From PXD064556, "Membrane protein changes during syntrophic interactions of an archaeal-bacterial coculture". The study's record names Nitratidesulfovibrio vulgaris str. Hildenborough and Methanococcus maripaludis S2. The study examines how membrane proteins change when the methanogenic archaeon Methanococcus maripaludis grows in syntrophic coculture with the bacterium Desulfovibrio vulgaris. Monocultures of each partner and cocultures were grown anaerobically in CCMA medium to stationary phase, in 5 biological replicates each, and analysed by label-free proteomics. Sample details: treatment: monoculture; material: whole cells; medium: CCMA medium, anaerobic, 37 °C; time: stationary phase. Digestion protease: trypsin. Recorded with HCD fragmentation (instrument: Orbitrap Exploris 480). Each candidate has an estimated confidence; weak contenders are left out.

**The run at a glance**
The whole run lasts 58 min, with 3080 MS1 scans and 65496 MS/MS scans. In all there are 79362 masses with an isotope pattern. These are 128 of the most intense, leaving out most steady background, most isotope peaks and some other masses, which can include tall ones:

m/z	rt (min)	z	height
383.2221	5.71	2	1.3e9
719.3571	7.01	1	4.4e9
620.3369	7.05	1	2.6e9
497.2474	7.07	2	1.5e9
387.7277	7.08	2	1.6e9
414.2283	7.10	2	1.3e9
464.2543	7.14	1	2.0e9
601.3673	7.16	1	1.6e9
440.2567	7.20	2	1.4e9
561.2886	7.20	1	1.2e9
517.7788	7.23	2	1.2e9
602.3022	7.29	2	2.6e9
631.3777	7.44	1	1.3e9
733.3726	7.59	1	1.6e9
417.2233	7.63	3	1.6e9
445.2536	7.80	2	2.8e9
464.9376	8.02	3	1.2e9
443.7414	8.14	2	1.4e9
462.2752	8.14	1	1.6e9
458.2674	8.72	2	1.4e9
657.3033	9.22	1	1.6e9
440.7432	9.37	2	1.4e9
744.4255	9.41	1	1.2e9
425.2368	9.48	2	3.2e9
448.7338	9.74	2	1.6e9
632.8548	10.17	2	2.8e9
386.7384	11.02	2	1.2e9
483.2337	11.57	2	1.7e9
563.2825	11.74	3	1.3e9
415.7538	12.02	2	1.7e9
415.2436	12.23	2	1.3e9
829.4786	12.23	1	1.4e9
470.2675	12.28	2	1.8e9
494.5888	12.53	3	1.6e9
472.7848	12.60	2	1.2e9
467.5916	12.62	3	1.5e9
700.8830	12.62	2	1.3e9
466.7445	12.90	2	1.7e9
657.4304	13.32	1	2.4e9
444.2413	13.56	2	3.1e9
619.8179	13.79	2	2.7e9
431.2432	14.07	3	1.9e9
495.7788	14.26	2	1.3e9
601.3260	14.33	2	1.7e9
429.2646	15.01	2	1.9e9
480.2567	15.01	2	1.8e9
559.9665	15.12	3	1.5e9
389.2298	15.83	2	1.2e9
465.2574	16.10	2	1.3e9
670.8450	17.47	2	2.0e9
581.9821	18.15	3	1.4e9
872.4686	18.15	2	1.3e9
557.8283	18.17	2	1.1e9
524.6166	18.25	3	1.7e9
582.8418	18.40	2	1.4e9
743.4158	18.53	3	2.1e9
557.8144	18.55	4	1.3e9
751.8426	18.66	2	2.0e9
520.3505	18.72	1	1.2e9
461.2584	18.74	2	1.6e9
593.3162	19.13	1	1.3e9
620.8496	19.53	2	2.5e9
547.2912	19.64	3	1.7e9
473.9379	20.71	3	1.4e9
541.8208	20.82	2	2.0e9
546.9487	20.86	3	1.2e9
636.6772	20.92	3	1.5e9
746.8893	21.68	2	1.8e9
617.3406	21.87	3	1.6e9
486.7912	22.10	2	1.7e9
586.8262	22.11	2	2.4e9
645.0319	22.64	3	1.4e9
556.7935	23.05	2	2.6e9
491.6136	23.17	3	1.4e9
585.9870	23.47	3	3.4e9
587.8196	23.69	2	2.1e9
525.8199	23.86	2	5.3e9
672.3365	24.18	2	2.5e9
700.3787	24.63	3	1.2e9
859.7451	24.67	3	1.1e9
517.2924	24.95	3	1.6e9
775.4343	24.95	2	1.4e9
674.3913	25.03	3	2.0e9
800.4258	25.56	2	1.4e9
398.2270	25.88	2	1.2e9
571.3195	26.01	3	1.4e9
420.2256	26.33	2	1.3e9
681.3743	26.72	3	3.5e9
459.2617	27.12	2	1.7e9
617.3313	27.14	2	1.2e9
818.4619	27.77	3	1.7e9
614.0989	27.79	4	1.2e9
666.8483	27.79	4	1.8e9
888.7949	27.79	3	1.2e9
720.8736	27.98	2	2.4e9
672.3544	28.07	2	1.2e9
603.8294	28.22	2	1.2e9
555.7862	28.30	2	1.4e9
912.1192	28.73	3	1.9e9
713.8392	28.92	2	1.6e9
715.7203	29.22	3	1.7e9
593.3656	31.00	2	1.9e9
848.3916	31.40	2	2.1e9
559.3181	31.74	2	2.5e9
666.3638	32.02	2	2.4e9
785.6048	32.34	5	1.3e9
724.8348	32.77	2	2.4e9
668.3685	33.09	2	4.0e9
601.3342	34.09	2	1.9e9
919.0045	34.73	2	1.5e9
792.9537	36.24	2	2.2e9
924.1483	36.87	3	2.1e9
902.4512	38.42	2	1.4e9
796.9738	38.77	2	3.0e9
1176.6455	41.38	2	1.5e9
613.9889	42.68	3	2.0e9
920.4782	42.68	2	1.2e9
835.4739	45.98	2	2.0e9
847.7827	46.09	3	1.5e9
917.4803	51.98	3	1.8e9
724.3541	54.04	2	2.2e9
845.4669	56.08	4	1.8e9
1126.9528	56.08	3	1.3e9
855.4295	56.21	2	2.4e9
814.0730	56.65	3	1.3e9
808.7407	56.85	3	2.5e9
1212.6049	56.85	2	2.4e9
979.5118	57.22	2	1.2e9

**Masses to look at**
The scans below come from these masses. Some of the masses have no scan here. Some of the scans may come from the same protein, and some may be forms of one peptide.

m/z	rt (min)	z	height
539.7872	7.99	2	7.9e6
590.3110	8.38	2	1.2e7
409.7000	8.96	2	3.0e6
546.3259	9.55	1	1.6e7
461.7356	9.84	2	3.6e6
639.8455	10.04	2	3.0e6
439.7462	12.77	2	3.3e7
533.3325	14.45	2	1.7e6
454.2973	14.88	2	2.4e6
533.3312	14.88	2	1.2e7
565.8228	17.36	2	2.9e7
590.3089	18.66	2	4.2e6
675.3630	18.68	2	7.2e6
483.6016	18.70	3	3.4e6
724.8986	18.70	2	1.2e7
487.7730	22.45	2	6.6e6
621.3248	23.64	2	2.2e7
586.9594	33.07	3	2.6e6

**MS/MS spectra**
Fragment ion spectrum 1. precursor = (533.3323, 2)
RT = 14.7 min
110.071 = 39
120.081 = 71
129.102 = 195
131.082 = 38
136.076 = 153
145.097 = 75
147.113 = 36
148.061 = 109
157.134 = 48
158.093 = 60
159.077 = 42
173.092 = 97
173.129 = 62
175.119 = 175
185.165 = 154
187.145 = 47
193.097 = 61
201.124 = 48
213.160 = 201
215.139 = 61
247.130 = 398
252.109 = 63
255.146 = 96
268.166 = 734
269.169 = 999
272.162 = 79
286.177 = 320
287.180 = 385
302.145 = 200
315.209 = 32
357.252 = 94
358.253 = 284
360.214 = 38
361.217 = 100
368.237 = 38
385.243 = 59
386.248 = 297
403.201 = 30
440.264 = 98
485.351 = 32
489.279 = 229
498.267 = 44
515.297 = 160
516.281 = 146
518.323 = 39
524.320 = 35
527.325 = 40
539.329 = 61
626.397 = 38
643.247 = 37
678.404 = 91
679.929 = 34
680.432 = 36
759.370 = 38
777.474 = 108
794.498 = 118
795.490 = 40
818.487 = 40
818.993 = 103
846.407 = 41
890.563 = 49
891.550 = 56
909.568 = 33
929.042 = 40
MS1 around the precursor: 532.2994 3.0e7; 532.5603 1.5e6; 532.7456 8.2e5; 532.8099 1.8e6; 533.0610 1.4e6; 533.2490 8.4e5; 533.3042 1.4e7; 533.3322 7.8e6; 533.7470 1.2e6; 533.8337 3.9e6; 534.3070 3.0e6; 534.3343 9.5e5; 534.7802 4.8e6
Peptide: SAIVRVPAPR (0.99)
Source protein: Glutamine synthetase (glnA, O59648)
Fragment assignments: [(175.119, "y1"), (440.264, "y4"), (539.329, "y5"), (159.077, "b2"), (272.162, "b3"), (527.325, "b5"), (626.397, "b6"), (794.498, "b8"), (891.550, "b9"), (158.093, "y1-NH3"), (255.146, "y2-NH3"), (678.404, "y6-NH3"), (890.563, "y8-NH3"), (777.474, "b8-NH3"), (131.082, "a2"), (524.320, "parent-H2O^2")]

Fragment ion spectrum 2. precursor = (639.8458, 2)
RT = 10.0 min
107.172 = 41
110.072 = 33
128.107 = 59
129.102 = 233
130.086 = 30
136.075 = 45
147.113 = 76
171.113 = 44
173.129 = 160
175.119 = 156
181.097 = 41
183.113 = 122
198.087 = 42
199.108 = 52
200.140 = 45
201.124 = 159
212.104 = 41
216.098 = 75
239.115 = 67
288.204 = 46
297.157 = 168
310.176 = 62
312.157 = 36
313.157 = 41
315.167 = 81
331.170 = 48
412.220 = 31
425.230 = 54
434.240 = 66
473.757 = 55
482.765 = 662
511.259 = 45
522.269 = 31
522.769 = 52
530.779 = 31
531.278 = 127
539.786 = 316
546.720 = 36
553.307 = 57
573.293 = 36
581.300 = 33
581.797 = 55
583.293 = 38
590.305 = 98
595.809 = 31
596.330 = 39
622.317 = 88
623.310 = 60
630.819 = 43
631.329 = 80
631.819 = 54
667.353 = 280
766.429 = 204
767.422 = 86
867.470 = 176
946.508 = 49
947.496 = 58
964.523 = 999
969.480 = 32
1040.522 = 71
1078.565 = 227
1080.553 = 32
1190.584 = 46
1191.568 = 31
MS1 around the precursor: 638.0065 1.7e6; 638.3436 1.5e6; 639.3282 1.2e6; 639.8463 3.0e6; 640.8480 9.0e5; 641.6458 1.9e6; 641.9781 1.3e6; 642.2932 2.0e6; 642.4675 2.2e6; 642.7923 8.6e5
Peptide: VTNPTVNSYKR (0.99)
Source protein: Glutamine synthetase (glnA, O59648)
Fragment assignments: [(175.119, "y1"), (553.307, "y4"), (667.353, "y5"), (766.429, "y6"), (867.470, "y7"), (434.240, "y7^2"), (964.523, "y8"), (482.765, "y8^2"), (1078.565, "y9"), (539.786, "y9^2"), (590.305, "y10^2"), (201.124, "b2"), (315.167, "b3"), (412.220, "b4"), (425.230, "y7-H2O^2"), (946.508, "y8-H2O"), (947.496, "y8-NH3"), (473.757, "y8-H2O^2"), (530.779, "y9-H2O^2"), (531.278, "y9-NH3^2"), (581.300, "y10-H2O^2"), (581.797, "y10-NH3^2"), (183.113, "b2-H2O"), (297.157, "b3-H2O"), (173.129, "a2"), (631.329, "parent-NH3^2"), (171.113, "internal PT-CO"), (181.097, "internal PT-H2O"), (198.087, "internal TN-H2O"), (199.108, "internal PT"), (212.104, "internal NP"), (216.098, "internal TN"), (136.075, "imm. Y")]

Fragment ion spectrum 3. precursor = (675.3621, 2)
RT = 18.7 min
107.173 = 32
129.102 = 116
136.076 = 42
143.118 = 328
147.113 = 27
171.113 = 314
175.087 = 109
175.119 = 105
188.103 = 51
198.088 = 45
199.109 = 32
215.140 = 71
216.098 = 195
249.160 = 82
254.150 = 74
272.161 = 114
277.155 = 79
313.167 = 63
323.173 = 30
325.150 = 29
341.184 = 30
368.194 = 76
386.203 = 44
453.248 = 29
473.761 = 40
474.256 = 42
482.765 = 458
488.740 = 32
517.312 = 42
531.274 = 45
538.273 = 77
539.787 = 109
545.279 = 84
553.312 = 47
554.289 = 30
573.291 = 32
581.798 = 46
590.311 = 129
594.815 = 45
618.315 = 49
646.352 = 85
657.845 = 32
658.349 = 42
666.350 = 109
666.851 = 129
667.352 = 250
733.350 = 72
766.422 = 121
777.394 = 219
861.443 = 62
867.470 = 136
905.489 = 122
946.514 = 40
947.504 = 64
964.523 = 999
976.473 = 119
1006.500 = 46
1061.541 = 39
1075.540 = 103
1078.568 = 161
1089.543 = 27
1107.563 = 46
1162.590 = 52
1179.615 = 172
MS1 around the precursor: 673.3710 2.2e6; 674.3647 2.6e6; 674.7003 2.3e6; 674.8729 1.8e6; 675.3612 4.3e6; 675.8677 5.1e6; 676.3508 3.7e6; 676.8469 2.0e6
Against scan 2, this peptide measures about 71.03 Da heavier. The peaks in common include that scan's y5, y6, y7, y8, y8^2, y9, y9^2 and y10^2. Shifted by that mass: that scan's b2 to 272.161 (b3 here), b3 to 386.203 (b4 here).
Peptide: AVTNPTVNSYKR (0.99)
Source protein: Glutamine synthetase (glnA, O59648)
Fragment assignments: [(175.119, "y1"), (553.312, "y4"), (667.352, "y5"), (766.422, "y6"), (867.470, "y7"), (964.523, "y8"), (482.765, "y8^2"), (1078.568, "y9"), (539.787, "y9^2"), (1179.615, "y10"), (590.311, "y10^2"), (171.113, "b2"), (272.161, "b3"), (386.203, "b4"), (946.514, "y8-H2O"), (947.504, "y8-NH3"), (473.761, "y8-H2O^2"), (474.256, "y8-NH3^2"), (1061.541, "y9-NH3"), (531.274, "y9-NH3^2"), (1162.590, "y10-NH3"), (581.798, "y10-NH3^2"), (254.150, "b3-H2O"), (368.194, "b4-H2O"), (143.118, "a2"), (666.851, "parent-NH3^2"), (188.103, "internal TN-CO"), (198.088, "internal TN-H2O"), (199.109, "internal PT"), (216.098, "internal TN"), (136.076, "imm. Y")]

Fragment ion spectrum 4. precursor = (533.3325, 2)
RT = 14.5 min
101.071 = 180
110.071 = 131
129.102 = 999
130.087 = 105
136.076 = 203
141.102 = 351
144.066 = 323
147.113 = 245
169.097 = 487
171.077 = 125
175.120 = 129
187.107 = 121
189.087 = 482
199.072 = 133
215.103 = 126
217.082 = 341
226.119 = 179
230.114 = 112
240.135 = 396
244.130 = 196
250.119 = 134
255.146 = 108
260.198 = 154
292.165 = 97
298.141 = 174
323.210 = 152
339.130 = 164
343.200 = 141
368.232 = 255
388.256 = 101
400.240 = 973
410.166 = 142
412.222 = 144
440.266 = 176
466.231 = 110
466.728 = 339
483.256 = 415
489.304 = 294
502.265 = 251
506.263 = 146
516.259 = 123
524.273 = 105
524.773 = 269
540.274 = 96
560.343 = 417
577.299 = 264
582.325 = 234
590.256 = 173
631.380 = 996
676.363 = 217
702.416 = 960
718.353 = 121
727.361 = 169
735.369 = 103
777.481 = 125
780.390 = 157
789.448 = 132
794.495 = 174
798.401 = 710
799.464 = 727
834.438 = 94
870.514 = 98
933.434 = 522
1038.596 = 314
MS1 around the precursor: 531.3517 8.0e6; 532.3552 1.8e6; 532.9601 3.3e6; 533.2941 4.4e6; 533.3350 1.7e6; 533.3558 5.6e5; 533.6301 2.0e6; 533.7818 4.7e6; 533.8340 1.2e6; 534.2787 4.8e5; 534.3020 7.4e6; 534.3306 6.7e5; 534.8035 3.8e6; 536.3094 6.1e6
The same precursor as scan 1 and at about the same time. Recurring here: that scan's b8, y1 and y4.
Peptide: SAIVRVPAPR (0.90)
Source protein: Glutamine synthetase (glnA, O59648)
Fragment assignments: [(175.120, "y1"), (440.266, "y4"), (794.495, "b8"), (255.146, "y2-NH3"), (777.481, "y7-NH3")]

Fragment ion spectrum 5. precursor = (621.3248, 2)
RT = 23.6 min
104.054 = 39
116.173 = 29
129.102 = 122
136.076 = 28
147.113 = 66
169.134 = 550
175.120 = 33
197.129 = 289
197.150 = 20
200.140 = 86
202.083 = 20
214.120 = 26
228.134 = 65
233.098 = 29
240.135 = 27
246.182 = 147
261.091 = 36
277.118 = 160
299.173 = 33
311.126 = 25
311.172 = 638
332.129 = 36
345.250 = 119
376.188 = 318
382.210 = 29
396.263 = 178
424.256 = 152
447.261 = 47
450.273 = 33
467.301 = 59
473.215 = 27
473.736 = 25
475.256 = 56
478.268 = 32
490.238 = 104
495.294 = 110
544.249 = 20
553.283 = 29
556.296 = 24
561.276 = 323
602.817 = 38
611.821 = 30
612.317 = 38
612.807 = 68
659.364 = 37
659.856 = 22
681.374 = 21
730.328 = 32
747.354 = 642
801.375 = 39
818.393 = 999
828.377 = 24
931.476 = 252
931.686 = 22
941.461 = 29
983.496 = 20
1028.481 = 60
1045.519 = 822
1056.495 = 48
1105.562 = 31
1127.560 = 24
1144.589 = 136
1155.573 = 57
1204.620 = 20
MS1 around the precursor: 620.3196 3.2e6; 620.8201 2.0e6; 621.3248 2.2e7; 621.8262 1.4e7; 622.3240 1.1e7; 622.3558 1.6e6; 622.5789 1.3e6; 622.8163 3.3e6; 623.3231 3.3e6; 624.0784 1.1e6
Peptide: PVNIAWANSNR (0.99)
Source protein: Glutamine synthetase (glnA, O59648)
Fragment assignments: [(175.120, "y1"), (490.238, "y4"), (561.276, "y5"), (747.354, "y6"), (818.393, "y7"), (931.476, "y8"), (1045.519, "y9"), (1144.589, "y10"), (197.129, "b2"), (311.172, "b3"), (424.256, "b4"), (495.294, "b5"), (681.374, "b6"), (473.215, "y4-NH3"), (544.249, "y5-NH3"), (730.328, "y6-NH3"), (1127.560, "y10-NH3"), (478.268, "b5-NH3"), (169.134, "a2"), (396.263, "a4"), (467.301, "a5"), (612.317, "parent-H2O^2"), (612.807, "parent-NH3^2"), (200.140, "internal NI-CO"), (202.083, "internal NS"), (214.120, "internal VN"), (228.134, "internal NI"), (299.173, "internal NIA")]

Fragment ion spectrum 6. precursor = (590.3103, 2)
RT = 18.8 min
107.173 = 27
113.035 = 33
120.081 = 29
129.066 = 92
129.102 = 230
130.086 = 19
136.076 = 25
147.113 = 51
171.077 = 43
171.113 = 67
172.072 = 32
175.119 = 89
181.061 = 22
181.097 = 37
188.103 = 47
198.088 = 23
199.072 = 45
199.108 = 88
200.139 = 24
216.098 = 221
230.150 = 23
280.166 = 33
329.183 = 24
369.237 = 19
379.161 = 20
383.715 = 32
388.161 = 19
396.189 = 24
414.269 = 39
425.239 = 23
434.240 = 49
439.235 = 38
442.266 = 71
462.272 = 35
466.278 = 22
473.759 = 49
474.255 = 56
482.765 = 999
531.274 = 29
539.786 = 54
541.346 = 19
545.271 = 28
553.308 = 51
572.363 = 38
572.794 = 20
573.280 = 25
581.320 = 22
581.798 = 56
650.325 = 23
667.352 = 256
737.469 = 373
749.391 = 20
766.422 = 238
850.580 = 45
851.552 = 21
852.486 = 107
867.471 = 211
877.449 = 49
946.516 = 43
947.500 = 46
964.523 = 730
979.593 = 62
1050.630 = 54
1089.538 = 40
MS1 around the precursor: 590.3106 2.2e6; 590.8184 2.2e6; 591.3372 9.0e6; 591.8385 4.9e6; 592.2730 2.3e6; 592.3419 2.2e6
Relative to scan 2, this peptide measures about 99.07 Da lighter. Recurring here: scan 2's y4, y5, y6, y7, y7^2, y8, y8^2 and y9^2. Shifted by that mass: scan 2's b3 to 216.098 (b2 here).
Peptide: TNPTVNSYKR (0.99)
Source protein: Glutamine synthetase (glnA, O59648)
Fragment assignments: [(175.119, "y1"), (466.278, "y3"), (553.308, "y4"), (667.352, "y5"), (766.422, "y6"), (383.715, "y6^2"), (867.471, "y7"), (434.240, "y7^2"), (964.523, "y8"), (482.765, "y8^2"), (539.786, "y9^2"), (216.098, "b2"), (650.325, "y5-NH3"), (749.391, "y6-NH3"), (946.516, "y8-H2O"), (947.500, "y8-NH3"), (473.759, "y8-H2O^2"), (474.255, "y8-NH3^2"), (531.274, "y9-NH3^2"), (198.088, "b2-H2O"), (199.072, "b2-NH3"), (396.189, "b4-H2O"), (188.103, "a2"), (581.798, "parent-NH3^2"), (171.113, "internal PT-CO"), (181.097, "internal PT-H2O"), (199.108, "internal PT"), (136.076, "imm. Y")]

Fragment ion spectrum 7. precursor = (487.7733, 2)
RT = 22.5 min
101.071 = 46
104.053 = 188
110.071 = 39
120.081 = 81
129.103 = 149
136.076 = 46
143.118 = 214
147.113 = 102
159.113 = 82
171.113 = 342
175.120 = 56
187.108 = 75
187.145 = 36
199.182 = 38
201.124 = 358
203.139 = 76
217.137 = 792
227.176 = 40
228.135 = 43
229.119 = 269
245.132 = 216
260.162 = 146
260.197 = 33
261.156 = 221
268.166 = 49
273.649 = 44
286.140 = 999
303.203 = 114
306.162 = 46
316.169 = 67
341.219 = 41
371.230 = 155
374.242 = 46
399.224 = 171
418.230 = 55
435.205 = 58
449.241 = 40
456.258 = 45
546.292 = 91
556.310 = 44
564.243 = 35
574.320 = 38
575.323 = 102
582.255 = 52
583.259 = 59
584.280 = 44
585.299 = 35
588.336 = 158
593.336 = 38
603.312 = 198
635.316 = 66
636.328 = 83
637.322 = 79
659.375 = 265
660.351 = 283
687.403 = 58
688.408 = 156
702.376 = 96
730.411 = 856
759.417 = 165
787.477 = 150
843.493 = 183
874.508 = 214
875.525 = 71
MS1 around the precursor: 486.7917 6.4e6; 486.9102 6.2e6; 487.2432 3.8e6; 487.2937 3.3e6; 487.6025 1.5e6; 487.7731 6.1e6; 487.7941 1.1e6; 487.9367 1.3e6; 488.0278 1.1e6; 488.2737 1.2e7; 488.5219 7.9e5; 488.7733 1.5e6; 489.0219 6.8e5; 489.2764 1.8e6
Peptide: MLAAGLDGVK (0.99)
Source protein: Glutamine synthetase (glnA, O59648)
Fragment assignments: [(147.113, "y1"), (303.203, "y3"), (418.230, "y4"), (588.336, "y6"), (659.375, "y7"), (730.411, "y8"), (843.493, "y9"), (245.132, "b2"), (316.169, "b3"), (129.103, "y1-H2O"), (217.137, "a2"), (286.140, "internal GLD"), (104.053, "imm. M")]

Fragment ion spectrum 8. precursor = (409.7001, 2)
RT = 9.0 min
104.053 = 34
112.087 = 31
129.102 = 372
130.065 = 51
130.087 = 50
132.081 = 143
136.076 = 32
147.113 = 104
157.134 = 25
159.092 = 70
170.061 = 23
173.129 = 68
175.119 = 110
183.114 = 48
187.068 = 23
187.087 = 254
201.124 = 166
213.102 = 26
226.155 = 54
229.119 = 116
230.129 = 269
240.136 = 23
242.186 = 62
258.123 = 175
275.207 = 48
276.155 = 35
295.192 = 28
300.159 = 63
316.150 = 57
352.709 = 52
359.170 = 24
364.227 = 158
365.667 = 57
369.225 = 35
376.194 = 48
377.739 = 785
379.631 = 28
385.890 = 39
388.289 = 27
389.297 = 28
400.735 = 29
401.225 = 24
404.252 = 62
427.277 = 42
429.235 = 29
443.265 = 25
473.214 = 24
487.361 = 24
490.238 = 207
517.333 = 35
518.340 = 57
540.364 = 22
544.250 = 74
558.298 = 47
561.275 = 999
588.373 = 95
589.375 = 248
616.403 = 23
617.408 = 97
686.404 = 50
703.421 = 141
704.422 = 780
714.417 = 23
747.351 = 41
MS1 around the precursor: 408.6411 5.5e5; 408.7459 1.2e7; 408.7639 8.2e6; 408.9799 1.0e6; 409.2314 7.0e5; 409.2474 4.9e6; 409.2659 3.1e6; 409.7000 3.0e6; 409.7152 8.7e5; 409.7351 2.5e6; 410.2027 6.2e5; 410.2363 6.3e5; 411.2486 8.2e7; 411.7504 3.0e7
Compared with scan 5, the neutral mass is about 423.25 Da lighter. The peaks in common include that scan's y1, y4, y5 and y6. Moved by the same mass: scan 5's b6 to 258.123 (b2 here).
Peptide: AWANSNR (0.99)
Source protein: Glutamine synthetase (glnA, O59648)
Fragment assignments: [(175.119, "y1"), (376.194, "y3"), (490.238, "y4"), (561.275, "y5"), (747.351, "y6"), (258.123, "b2"), (359.170, "y3-NH3"), (473.214, "y4-NH3"), (544.250, "y5-NH3"), (365.667, "y6-NH3^2"), (230.129, "a2"), (112.087, "imm. R-NH3"), (159.092, "imm. W")]

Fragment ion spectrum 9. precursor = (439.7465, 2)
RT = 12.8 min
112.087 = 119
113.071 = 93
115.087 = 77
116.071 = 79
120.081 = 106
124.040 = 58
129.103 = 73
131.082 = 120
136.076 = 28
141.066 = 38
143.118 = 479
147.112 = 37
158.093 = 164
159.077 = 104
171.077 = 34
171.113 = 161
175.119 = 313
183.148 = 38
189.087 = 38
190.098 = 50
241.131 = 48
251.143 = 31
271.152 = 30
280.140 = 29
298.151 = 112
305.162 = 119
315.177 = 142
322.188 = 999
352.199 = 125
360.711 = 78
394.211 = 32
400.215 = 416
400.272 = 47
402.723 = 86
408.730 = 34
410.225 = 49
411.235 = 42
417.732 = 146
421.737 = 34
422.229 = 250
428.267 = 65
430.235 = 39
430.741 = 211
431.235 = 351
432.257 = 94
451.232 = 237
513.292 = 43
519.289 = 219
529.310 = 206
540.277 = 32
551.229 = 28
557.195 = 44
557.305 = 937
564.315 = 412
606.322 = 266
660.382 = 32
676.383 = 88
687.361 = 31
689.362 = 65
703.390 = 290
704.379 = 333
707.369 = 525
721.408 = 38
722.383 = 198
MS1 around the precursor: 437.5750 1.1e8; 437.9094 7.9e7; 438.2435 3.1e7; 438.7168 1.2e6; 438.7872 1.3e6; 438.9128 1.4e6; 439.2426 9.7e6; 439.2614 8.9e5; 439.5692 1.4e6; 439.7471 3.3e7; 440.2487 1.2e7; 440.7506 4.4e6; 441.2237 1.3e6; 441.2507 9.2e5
Peptide: GTRIEFR (0.99)
Source protein: Glutamine synthetase (glnA, O59648)
Fragment assignments: [(175.119, "y1"), (322.188, "y2"), (451.232, "y3"), (564.315, "y4"), (360.711, "y5^2"), (411.235, "y6^2"), (159.077, "b2"), (315.177, "b3"), (428.267, "b4"), (557.305, "b5"), (704.379, "b6"), (158.093, "y1-NH3"), (305.162, "y2-NH3"), (703.390, "y5-NH3"), (352.199, "y5-NH3^2"), (402.723, "y6-NH3^2"), (141.066, "b2-H2O"), (298.151, "b3-NH3"), (540.277, "b5-NH3"), (131.082, "a2"), (529.310, "a5"), (676.383, "a6"), (430.741, "parent-H2O^2"), (431.235, "parent-NH3^2"), (112.087, "imm. R-NH3"), (120.081, "imm. F")]

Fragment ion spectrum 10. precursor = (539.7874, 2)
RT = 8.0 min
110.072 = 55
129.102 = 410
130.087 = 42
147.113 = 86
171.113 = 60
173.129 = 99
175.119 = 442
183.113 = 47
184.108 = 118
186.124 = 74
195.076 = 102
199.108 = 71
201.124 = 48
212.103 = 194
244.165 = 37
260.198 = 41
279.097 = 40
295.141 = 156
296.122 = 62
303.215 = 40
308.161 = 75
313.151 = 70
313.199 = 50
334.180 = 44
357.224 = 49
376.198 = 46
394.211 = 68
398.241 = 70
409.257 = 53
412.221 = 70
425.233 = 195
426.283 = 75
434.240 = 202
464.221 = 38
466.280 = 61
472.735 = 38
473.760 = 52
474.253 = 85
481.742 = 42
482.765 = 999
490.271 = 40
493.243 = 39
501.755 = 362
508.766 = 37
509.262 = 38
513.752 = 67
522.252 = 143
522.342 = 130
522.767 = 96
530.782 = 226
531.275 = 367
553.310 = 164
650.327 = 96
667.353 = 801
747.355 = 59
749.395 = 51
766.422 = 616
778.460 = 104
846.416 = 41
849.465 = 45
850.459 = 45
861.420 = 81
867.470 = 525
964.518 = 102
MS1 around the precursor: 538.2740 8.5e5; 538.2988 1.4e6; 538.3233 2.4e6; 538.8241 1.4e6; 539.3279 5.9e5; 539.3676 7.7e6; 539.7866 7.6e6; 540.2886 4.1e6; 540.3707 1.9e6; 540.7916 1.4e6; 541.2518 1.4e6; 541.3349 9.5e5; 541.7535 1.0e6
Against scan 6, the neutral mass is about 101.05 Da lighter. The peaks in common include that scan's y3, y4, y5, y6, y7, y7^2, y8 and y8^2.
Peptide: NPTVNSYKR (0.99)
Source protein: Glutamine synthetase (glnA, O59648)
Fragment assignments: [(175.119, "y1"), (303.215, "y2"), (466.280, "y3"), (553.310, "y4"), (667.353, "y5"), (334.180, "y5^2"), (766.422, "y6"), (867.470, "y7"), (434.240, "y7^2"), (964.518, "y8"), (482.765, "y8^2"), (212.103, "b2"), (313.151, "b3"), (412.221, "b4"), (650.327, "y5-NH3"), (749.395, "y6-NH3"), (849.465, "y7-H2O"), (425.233, "y7-H2O^2"), (473.760, "y8-H2O^2"), (474.253, "y8-NH3^2"), (195.076, "b2-NH3"), (295.141, "b3-H2O"), (296.122, "b3-NH3"), (394.211, "b4-H2O"), (184.108, "a2"), (530.782, "parent-H2O^2"), (531.275, "parent-NH3^2"), (171.113, "internal PT-CO"), (173.129, "internal TV-CO"), (183.113, "internal TV-H2O"), (199.108, "internal PT"), (201.124, "internal TV"), (493.243, "internal NSYK")]

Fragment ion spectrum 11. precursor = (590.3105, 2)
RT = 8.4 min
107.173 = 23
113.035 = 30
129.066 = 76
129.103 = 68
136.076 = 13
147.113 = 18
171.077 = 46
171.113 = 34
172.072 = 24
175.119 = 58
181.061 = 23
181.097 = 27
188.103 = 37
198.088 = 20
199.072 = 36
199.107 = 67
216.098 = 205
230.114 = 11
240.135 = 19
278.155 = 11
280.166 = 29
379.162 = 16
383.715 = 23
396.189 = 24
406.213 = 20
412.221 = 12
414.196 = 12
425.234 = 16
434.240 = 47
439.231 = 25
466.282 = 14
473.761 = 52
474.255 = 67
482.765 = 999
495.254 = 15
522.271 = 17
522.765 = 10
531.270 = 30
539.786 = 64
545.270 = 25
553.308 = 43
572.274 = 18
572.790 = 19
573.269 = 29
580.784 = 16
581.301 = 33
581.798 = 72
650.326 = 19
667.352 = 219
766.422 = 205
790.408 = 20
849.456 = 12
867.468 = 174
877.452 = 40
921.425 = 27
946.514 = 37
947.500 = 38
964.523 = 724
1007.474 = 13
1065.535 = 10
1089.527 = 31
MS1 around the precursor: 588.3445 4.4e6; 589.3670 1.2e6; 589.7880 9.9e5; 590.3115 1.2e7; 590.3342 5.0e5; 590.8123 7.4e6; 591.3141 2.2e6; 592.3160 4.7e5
Same precursor as scan 6, but 10 min earlier. Recurring here: scan 6's y5, y6, y6^2, y7, y7^2, y8, y8^2 and y9^2.
Peptide: TNPTVNSYKR (0.99)
Source protein: Glutamine synthetase (glnA, O59648)
Fragment assignments: [(175.119, "y1"), (466.282, "y3"), (553.308, "y4"), (667.352, "y5"), (766.422, "y6"), (383.715, "y6^2"), (867.468, "y7"), (434.240, "y7^2"), (964.523, "y8"), (482.765, "y8^2"), (539.786, "y9^2"), (216.098, "b2"), (414.196, "b4"), (650.326, "y5-NH3"), (849.456, "y7-H2O"), (425.234, "y7-H2O^2"), (946.514, "y8-H2O"), (947.500, "y8-NH3"), (473.761, "y8-H2O^2"), (474.255, "y8-NH3^2"), (531.270, "y9-NH3^2"), (198.088, "b2-H2O"), (199.072, "b2-NH3"), (396.189, "b4-H2O"), (495.254, "b5-H2O"), (188.103, "a2"), (581.301, "parent-H2O^2"), (581.798, "parent-NH3^2"), (171.113, "internal PT-CO"), (181.097, "internal PT-H2O"), (199.107, "internal PT"), (412.221, "internal NPTV"), (136.076, "imm. Y")]

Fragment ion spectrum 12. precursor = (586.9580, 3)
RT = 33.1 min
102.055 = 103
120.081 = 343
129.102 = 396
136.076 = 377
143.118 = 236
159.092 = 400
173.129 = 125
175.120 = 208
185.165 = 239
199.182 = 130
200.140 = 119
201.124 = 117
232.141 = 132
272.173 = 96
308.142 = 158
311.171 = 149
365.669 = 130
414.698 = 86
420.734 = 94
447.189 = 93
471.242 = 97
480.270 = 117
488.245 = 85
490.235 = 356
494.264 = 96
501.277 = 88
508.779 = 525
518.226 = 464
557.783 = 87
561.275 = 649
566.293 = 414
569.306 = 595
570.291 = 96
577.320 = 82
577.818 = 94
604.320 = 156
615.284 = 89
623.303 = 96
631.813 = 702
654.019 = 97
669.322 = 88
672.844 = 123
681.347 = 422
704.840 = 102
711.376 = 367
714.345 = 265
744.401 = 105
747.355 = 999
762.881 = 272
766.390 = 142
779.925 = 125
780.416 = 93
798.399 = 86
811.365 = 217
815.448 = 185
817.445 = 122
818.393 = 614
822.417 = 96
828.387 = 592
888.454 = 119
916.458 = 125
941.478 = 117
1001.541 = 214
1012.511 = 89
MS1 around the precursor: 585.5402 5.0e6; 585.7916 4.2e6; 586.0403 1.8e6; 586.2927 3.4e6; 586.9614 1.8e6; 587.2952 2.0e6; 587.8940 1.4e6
Against scan 5, the neutral mass is about 517.22 Da heavier. Recurring here: that scan's y1, y4, y5, y6 and y7. Moved by the same mass: that scan's b2 to 714.345 (b7 here), b3 to 828.387 (b8 here), b4 to 941.478 (b9 here), b5 to 1012.511 (b10 here).
Peptide: PGYEAPVNIAWANSNR (0.99)
Source protein: Glutamine synthetase (glnA, O59648)
Fragment assignments: [(175.120, "y1"), (490.235, "y4"), (561.275, "y5"), (747.355, "y6"), (818.393, "y7"), (447.189, "b4"), (518.226, "b5"), (615.284, "b6"), (714.345, "b7"), (828.387, "b8"), (941.478, "b9"), (1012.511, "b10"), (365.669, "y6-NH3^2"), (811.365, "b8-NH3"), (311.171, "internal PVN"), (102.055, "imm. E"), (136.076, "imm. Y"), (159.092, "imm. W")]

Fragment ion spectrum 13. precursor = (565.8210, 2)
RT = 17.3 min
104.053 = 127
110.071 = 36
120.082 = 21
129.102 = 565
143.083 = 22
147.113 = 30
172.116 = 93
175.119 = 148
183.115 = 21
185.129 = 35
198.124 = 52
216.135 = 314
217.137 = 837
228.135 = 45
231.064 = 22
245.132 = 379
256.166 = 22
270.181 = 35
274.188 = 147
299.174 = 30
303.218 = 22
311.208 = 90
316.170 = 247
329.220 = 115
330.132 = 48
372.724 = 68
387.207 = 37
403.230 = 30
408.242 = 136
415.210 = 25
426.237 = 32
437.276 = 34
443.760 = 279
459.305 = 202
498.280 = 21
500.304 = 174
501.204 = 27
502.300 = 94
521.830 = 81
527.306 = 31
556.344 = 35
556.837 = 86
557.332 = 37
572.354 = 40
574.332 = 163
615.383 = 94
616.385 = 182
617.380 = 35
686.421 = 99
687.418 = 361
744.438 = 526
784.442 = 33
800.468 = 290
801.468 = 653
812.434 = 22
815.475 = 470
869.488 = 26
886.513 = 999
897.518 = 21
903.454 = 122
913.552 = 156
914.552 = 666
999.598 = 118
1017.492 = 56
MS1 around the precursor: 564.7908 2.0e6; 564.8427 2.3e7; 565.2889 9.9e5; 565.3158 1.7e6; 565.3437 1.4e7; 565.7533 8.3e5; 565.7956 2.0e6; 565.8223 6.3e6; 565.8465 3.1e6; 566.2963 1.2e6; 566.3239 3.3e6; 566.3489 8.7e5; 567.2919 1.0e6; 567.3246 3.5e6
Against scan 7, the neutral mass is about 156.10 Da heavier. The peaks in common include that scan's b2 and b3. Shifted by that mass: scan 7's y3 to 459.305 (y4 here), y4 to 574.332 (y5 here), y6 to 744.438 (y7 here), y7 to 815.475 (y8 here), y8 to 886.513 (y9 here).
Peptide: MLAAGLDGVKR (0.99)
Source protein: Glutamine synthetase (glnA, O59648)
Fragment assignments: [(175.119, "y1"), (303.218, "y2"), (459.305, "y4"), (574.332, "y5"), (687.418, "y6"), (744.438, "y7"), (372.724, "y7^2"), (815.475, "y8"), (408.242, "y8^2"), (886.513, "y9"), (443.760, "y9^2"), (999.598, "y10"), (500.304, "y10^2"), (245.132, "b2"), (316.170, "b3"), (387.207, "b4"), (869.488, "y9-NH3"), (217.137, "a2"), (143.083, "internal AA"), (185.129, "internal LA"), (256.166, "internal LAA"), (104.053, "imm. M")]

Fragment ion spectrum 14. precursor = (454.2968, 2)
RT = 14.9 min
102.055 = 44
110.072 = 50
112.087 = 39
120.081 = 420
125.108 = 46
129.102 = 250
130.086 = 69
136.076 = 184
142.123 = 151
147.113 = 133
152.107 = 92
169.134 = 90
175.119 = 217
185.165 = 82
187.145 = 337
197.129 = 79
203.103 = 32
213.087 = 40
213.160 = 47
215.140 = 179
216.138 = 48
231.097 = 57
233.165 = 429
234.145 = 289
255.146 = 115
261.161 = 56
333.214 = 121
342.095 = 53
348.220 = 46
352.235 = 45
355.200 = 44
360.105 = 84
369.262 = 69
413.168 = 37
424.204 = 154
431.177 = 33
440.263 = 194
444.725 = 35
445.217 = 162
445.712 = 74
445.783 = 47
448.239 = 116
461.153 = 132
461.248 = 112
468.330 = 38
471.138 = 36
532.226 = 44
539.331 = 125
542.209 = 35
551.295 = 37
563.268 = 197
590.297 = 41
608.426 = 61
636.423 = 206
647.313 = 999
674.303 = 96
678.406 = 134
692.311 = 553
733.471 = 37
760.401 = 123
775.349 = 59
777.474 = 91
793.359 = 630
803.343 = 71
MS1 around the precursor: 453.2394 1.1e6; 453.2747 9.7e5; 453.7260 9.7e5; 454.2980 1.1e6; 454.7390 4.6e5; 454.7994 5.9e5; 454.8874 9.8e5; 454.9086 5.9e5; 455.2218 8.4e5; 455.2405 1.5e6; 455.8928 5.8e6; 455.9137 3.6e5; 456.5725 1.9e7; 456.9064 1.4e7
Against scan 1, the neutral mass is about 158.07 Da lighter. The two peak together, so the shorter may have broken off the longer in the ion source. The peaks in common include that scan's y1, y4 and y5. Shifted by that mass: that scan's b5 to 369.262 (b3 here), b6 to 468.330 (b4 here), b8 to 636.423 (b6 here), b9 to 733.471 (b7 here).
Peptide: IVRVPAPR (0.98)
Source protein: Glutamine synthetase (glnA, O59648)
Fragment assignments: [(175.119, "y1"), (440.263, "y4"), (539.331, "y5"), (348.220, "y6^2"), (213.160, "b2"), (369.262, "b3"), (468.330, "b4"), (636.423, "b6"), (733.471, "b7"), (255.146, "y2-NH3"), (678.406, "y6-NH3"), (777.474, "y7-NH3"), (352.235, "b3-NH3"), (185.165, "a2"), (608.426, "a6"), (445.783, "parent-NH3^2"), (112.087, "imm. R-NH3")]

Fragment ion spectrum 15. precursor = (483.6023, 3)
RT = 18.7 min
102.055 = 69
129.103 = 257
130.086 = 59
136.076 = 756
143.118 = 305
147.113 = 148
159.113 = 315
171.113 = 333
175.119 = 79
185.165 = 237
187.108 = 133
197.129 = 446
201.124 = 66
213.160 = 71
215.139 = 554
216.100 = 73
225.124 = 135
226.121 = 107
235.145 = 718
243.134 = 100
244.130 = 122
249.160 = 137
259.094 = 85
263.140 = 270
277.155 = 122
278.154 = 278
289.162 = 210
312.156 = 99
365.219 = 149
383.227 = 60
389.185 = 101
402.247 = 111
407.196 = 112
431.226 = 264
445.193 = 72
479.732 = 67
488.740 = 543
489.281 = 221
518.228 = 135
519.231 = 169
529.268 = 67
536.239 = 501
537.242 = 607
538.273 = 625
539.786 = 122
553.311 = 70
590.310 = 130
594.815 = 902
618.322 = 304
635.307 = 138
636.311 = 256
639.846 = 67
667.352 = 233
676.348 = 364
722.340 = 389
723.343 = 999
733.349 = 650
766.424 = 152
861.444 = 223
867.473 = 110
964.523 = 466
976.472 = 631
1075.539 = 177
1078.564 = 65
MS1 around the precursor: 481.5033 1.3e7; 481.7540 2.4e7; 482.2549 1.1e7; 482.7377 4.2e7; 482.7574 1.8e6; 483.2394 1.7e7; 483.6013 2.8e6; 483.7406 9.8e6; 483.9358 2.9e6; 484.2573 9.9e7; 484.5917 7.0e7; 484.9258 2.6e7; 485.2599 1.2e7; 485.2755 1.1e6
Compared with scan 3, this peptide measures about 99.08 Da heavier. The two peak together, so the shorter may have broken off the longer in the ion source. Shared peaks include that scan's y4, y5, y6, y7, y8, y9, y9^2 and y10^2.
Peptide: VAVTNPTVNSYKR (0.99)
Source protein: Glutamine synthetase (glnA, O59648)
Fragment assignments: [(175.119, "y1"), (553.311, "y4"), (277.155, "y4^2"), (667.352, "y5"), (766.424, "y6"), (867.473, "y7"), (964.523, "y8"), (1078.564, "y9"), (539.786, "y9^2"), (590.310, "y10^2"), (639.846, "y11^2"), (171.113, "b2"), (143.118, "a2"), (136.076, "imm. Y")]

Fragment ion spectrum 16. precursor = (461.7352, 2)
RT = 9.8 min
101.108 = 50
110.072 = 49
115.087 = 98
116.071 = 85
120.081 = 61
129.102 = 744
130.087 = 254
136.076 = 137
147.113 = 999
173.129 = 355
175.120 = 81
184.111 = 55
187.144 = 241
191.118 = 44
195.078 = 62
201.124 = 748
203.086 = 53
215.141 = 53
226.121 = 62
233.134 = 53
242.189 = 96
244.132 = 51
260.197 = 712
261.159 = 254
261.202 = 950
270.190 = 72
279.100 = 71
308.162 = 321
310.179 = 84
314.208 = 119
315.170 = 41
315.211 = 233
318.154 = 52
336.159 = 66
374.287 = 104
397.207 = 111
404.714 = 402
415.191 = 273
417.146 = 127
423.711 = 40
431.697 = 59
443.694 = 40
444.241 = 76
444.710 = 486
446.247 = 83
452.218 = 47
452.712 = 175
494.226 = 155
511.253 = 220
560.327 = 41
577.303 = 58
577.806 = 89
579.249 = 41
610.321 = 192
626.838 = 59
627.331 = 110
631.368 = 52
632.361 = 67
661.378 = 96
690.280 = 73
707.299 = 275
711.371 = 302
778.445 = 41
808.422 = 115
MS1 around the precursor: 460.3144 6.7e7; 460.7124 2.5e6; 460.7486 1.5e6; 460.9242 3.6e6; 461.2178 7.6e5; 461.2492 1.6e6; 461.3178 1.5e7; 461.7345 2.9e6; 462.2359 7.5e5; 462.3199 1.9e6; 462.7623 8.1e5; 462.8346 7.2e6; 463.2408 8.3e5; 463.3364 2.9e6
Relative to scan 10, this peptide measures about 156.10 Da lighter. Shifted by that mass: that scan's y2 to 147.113 (y1 here), y3 to 310.179 (y2 here), y4 to 397.207 (y3 here), y5 to 511.253 (y4 here), y6 to 610.321 (y5 here).
Peptide: NPTVNSYK (0.99)
Source protein: Glutamine synthetase (glnA, O59648)
Fragment assignments: [(147.113, "y1"), (310.179, "y2"), (397.207, "y3"), (511.253, "y4"), (610.321, "y5"), (711.371, "y6"), (808.422, "y7"), (404.714, "y7^2"), (129.102, "y1-H2O"), (130.087, "y1-NH3"), (494.226, "y4-NH3"), (195.078, "b2-NH3"), (184.111, "a2"), (315.170, "internal TVN"), (101.108, "imm. K"), (136.076, "imm. Y")]

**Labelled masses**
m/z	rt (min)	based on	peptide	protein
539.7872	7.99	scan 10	NPTVNSYKR	glnA
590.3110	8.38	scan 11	TNPTVNSYKR	glnA
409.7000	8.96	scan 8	AWANSNR	glnA
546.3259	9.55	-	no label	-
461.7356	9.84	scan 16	NPTVNSYK	glnA
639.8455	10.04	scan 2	VTNPTVNSYKR	glnA
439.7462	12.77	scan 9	GTRIEFR	glnA
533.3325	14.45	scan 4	SAIVRVPAPR	glnA
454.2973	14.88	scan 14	IVRVPAPR	glnA
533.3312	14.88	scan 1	SAIVRVPAPR	glnA
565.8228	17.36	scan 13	MLAAGLDGVKR	glnA
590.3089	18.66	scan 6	TNPTVNSYKR	glnA
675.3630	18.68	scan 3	AVTNPTVNSYKR	glnA
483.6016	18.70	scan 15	VAVTNPTVNSYKR	glnA
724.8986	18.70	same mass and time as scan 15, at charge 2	VAVTNPTVNSYKR	glnA
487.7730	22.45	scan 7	MLAAGLDGVK	glnA
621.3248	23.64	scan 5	PVNIAWANSNR	glnA
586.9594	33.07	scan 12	PGYEAPVNIAWANSNR	glnA

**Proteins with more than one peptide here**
- Scans 1, 2, 3, 4, 5, 6, 7, 8, 9, 10, 11, 12, 13, 14, 15 and 16: 14 peptides of Glutamine synthetase (glnA, O59648). These scans cover residues 289-301, 304-329, 332-338 and 353-363 of its 446 residues.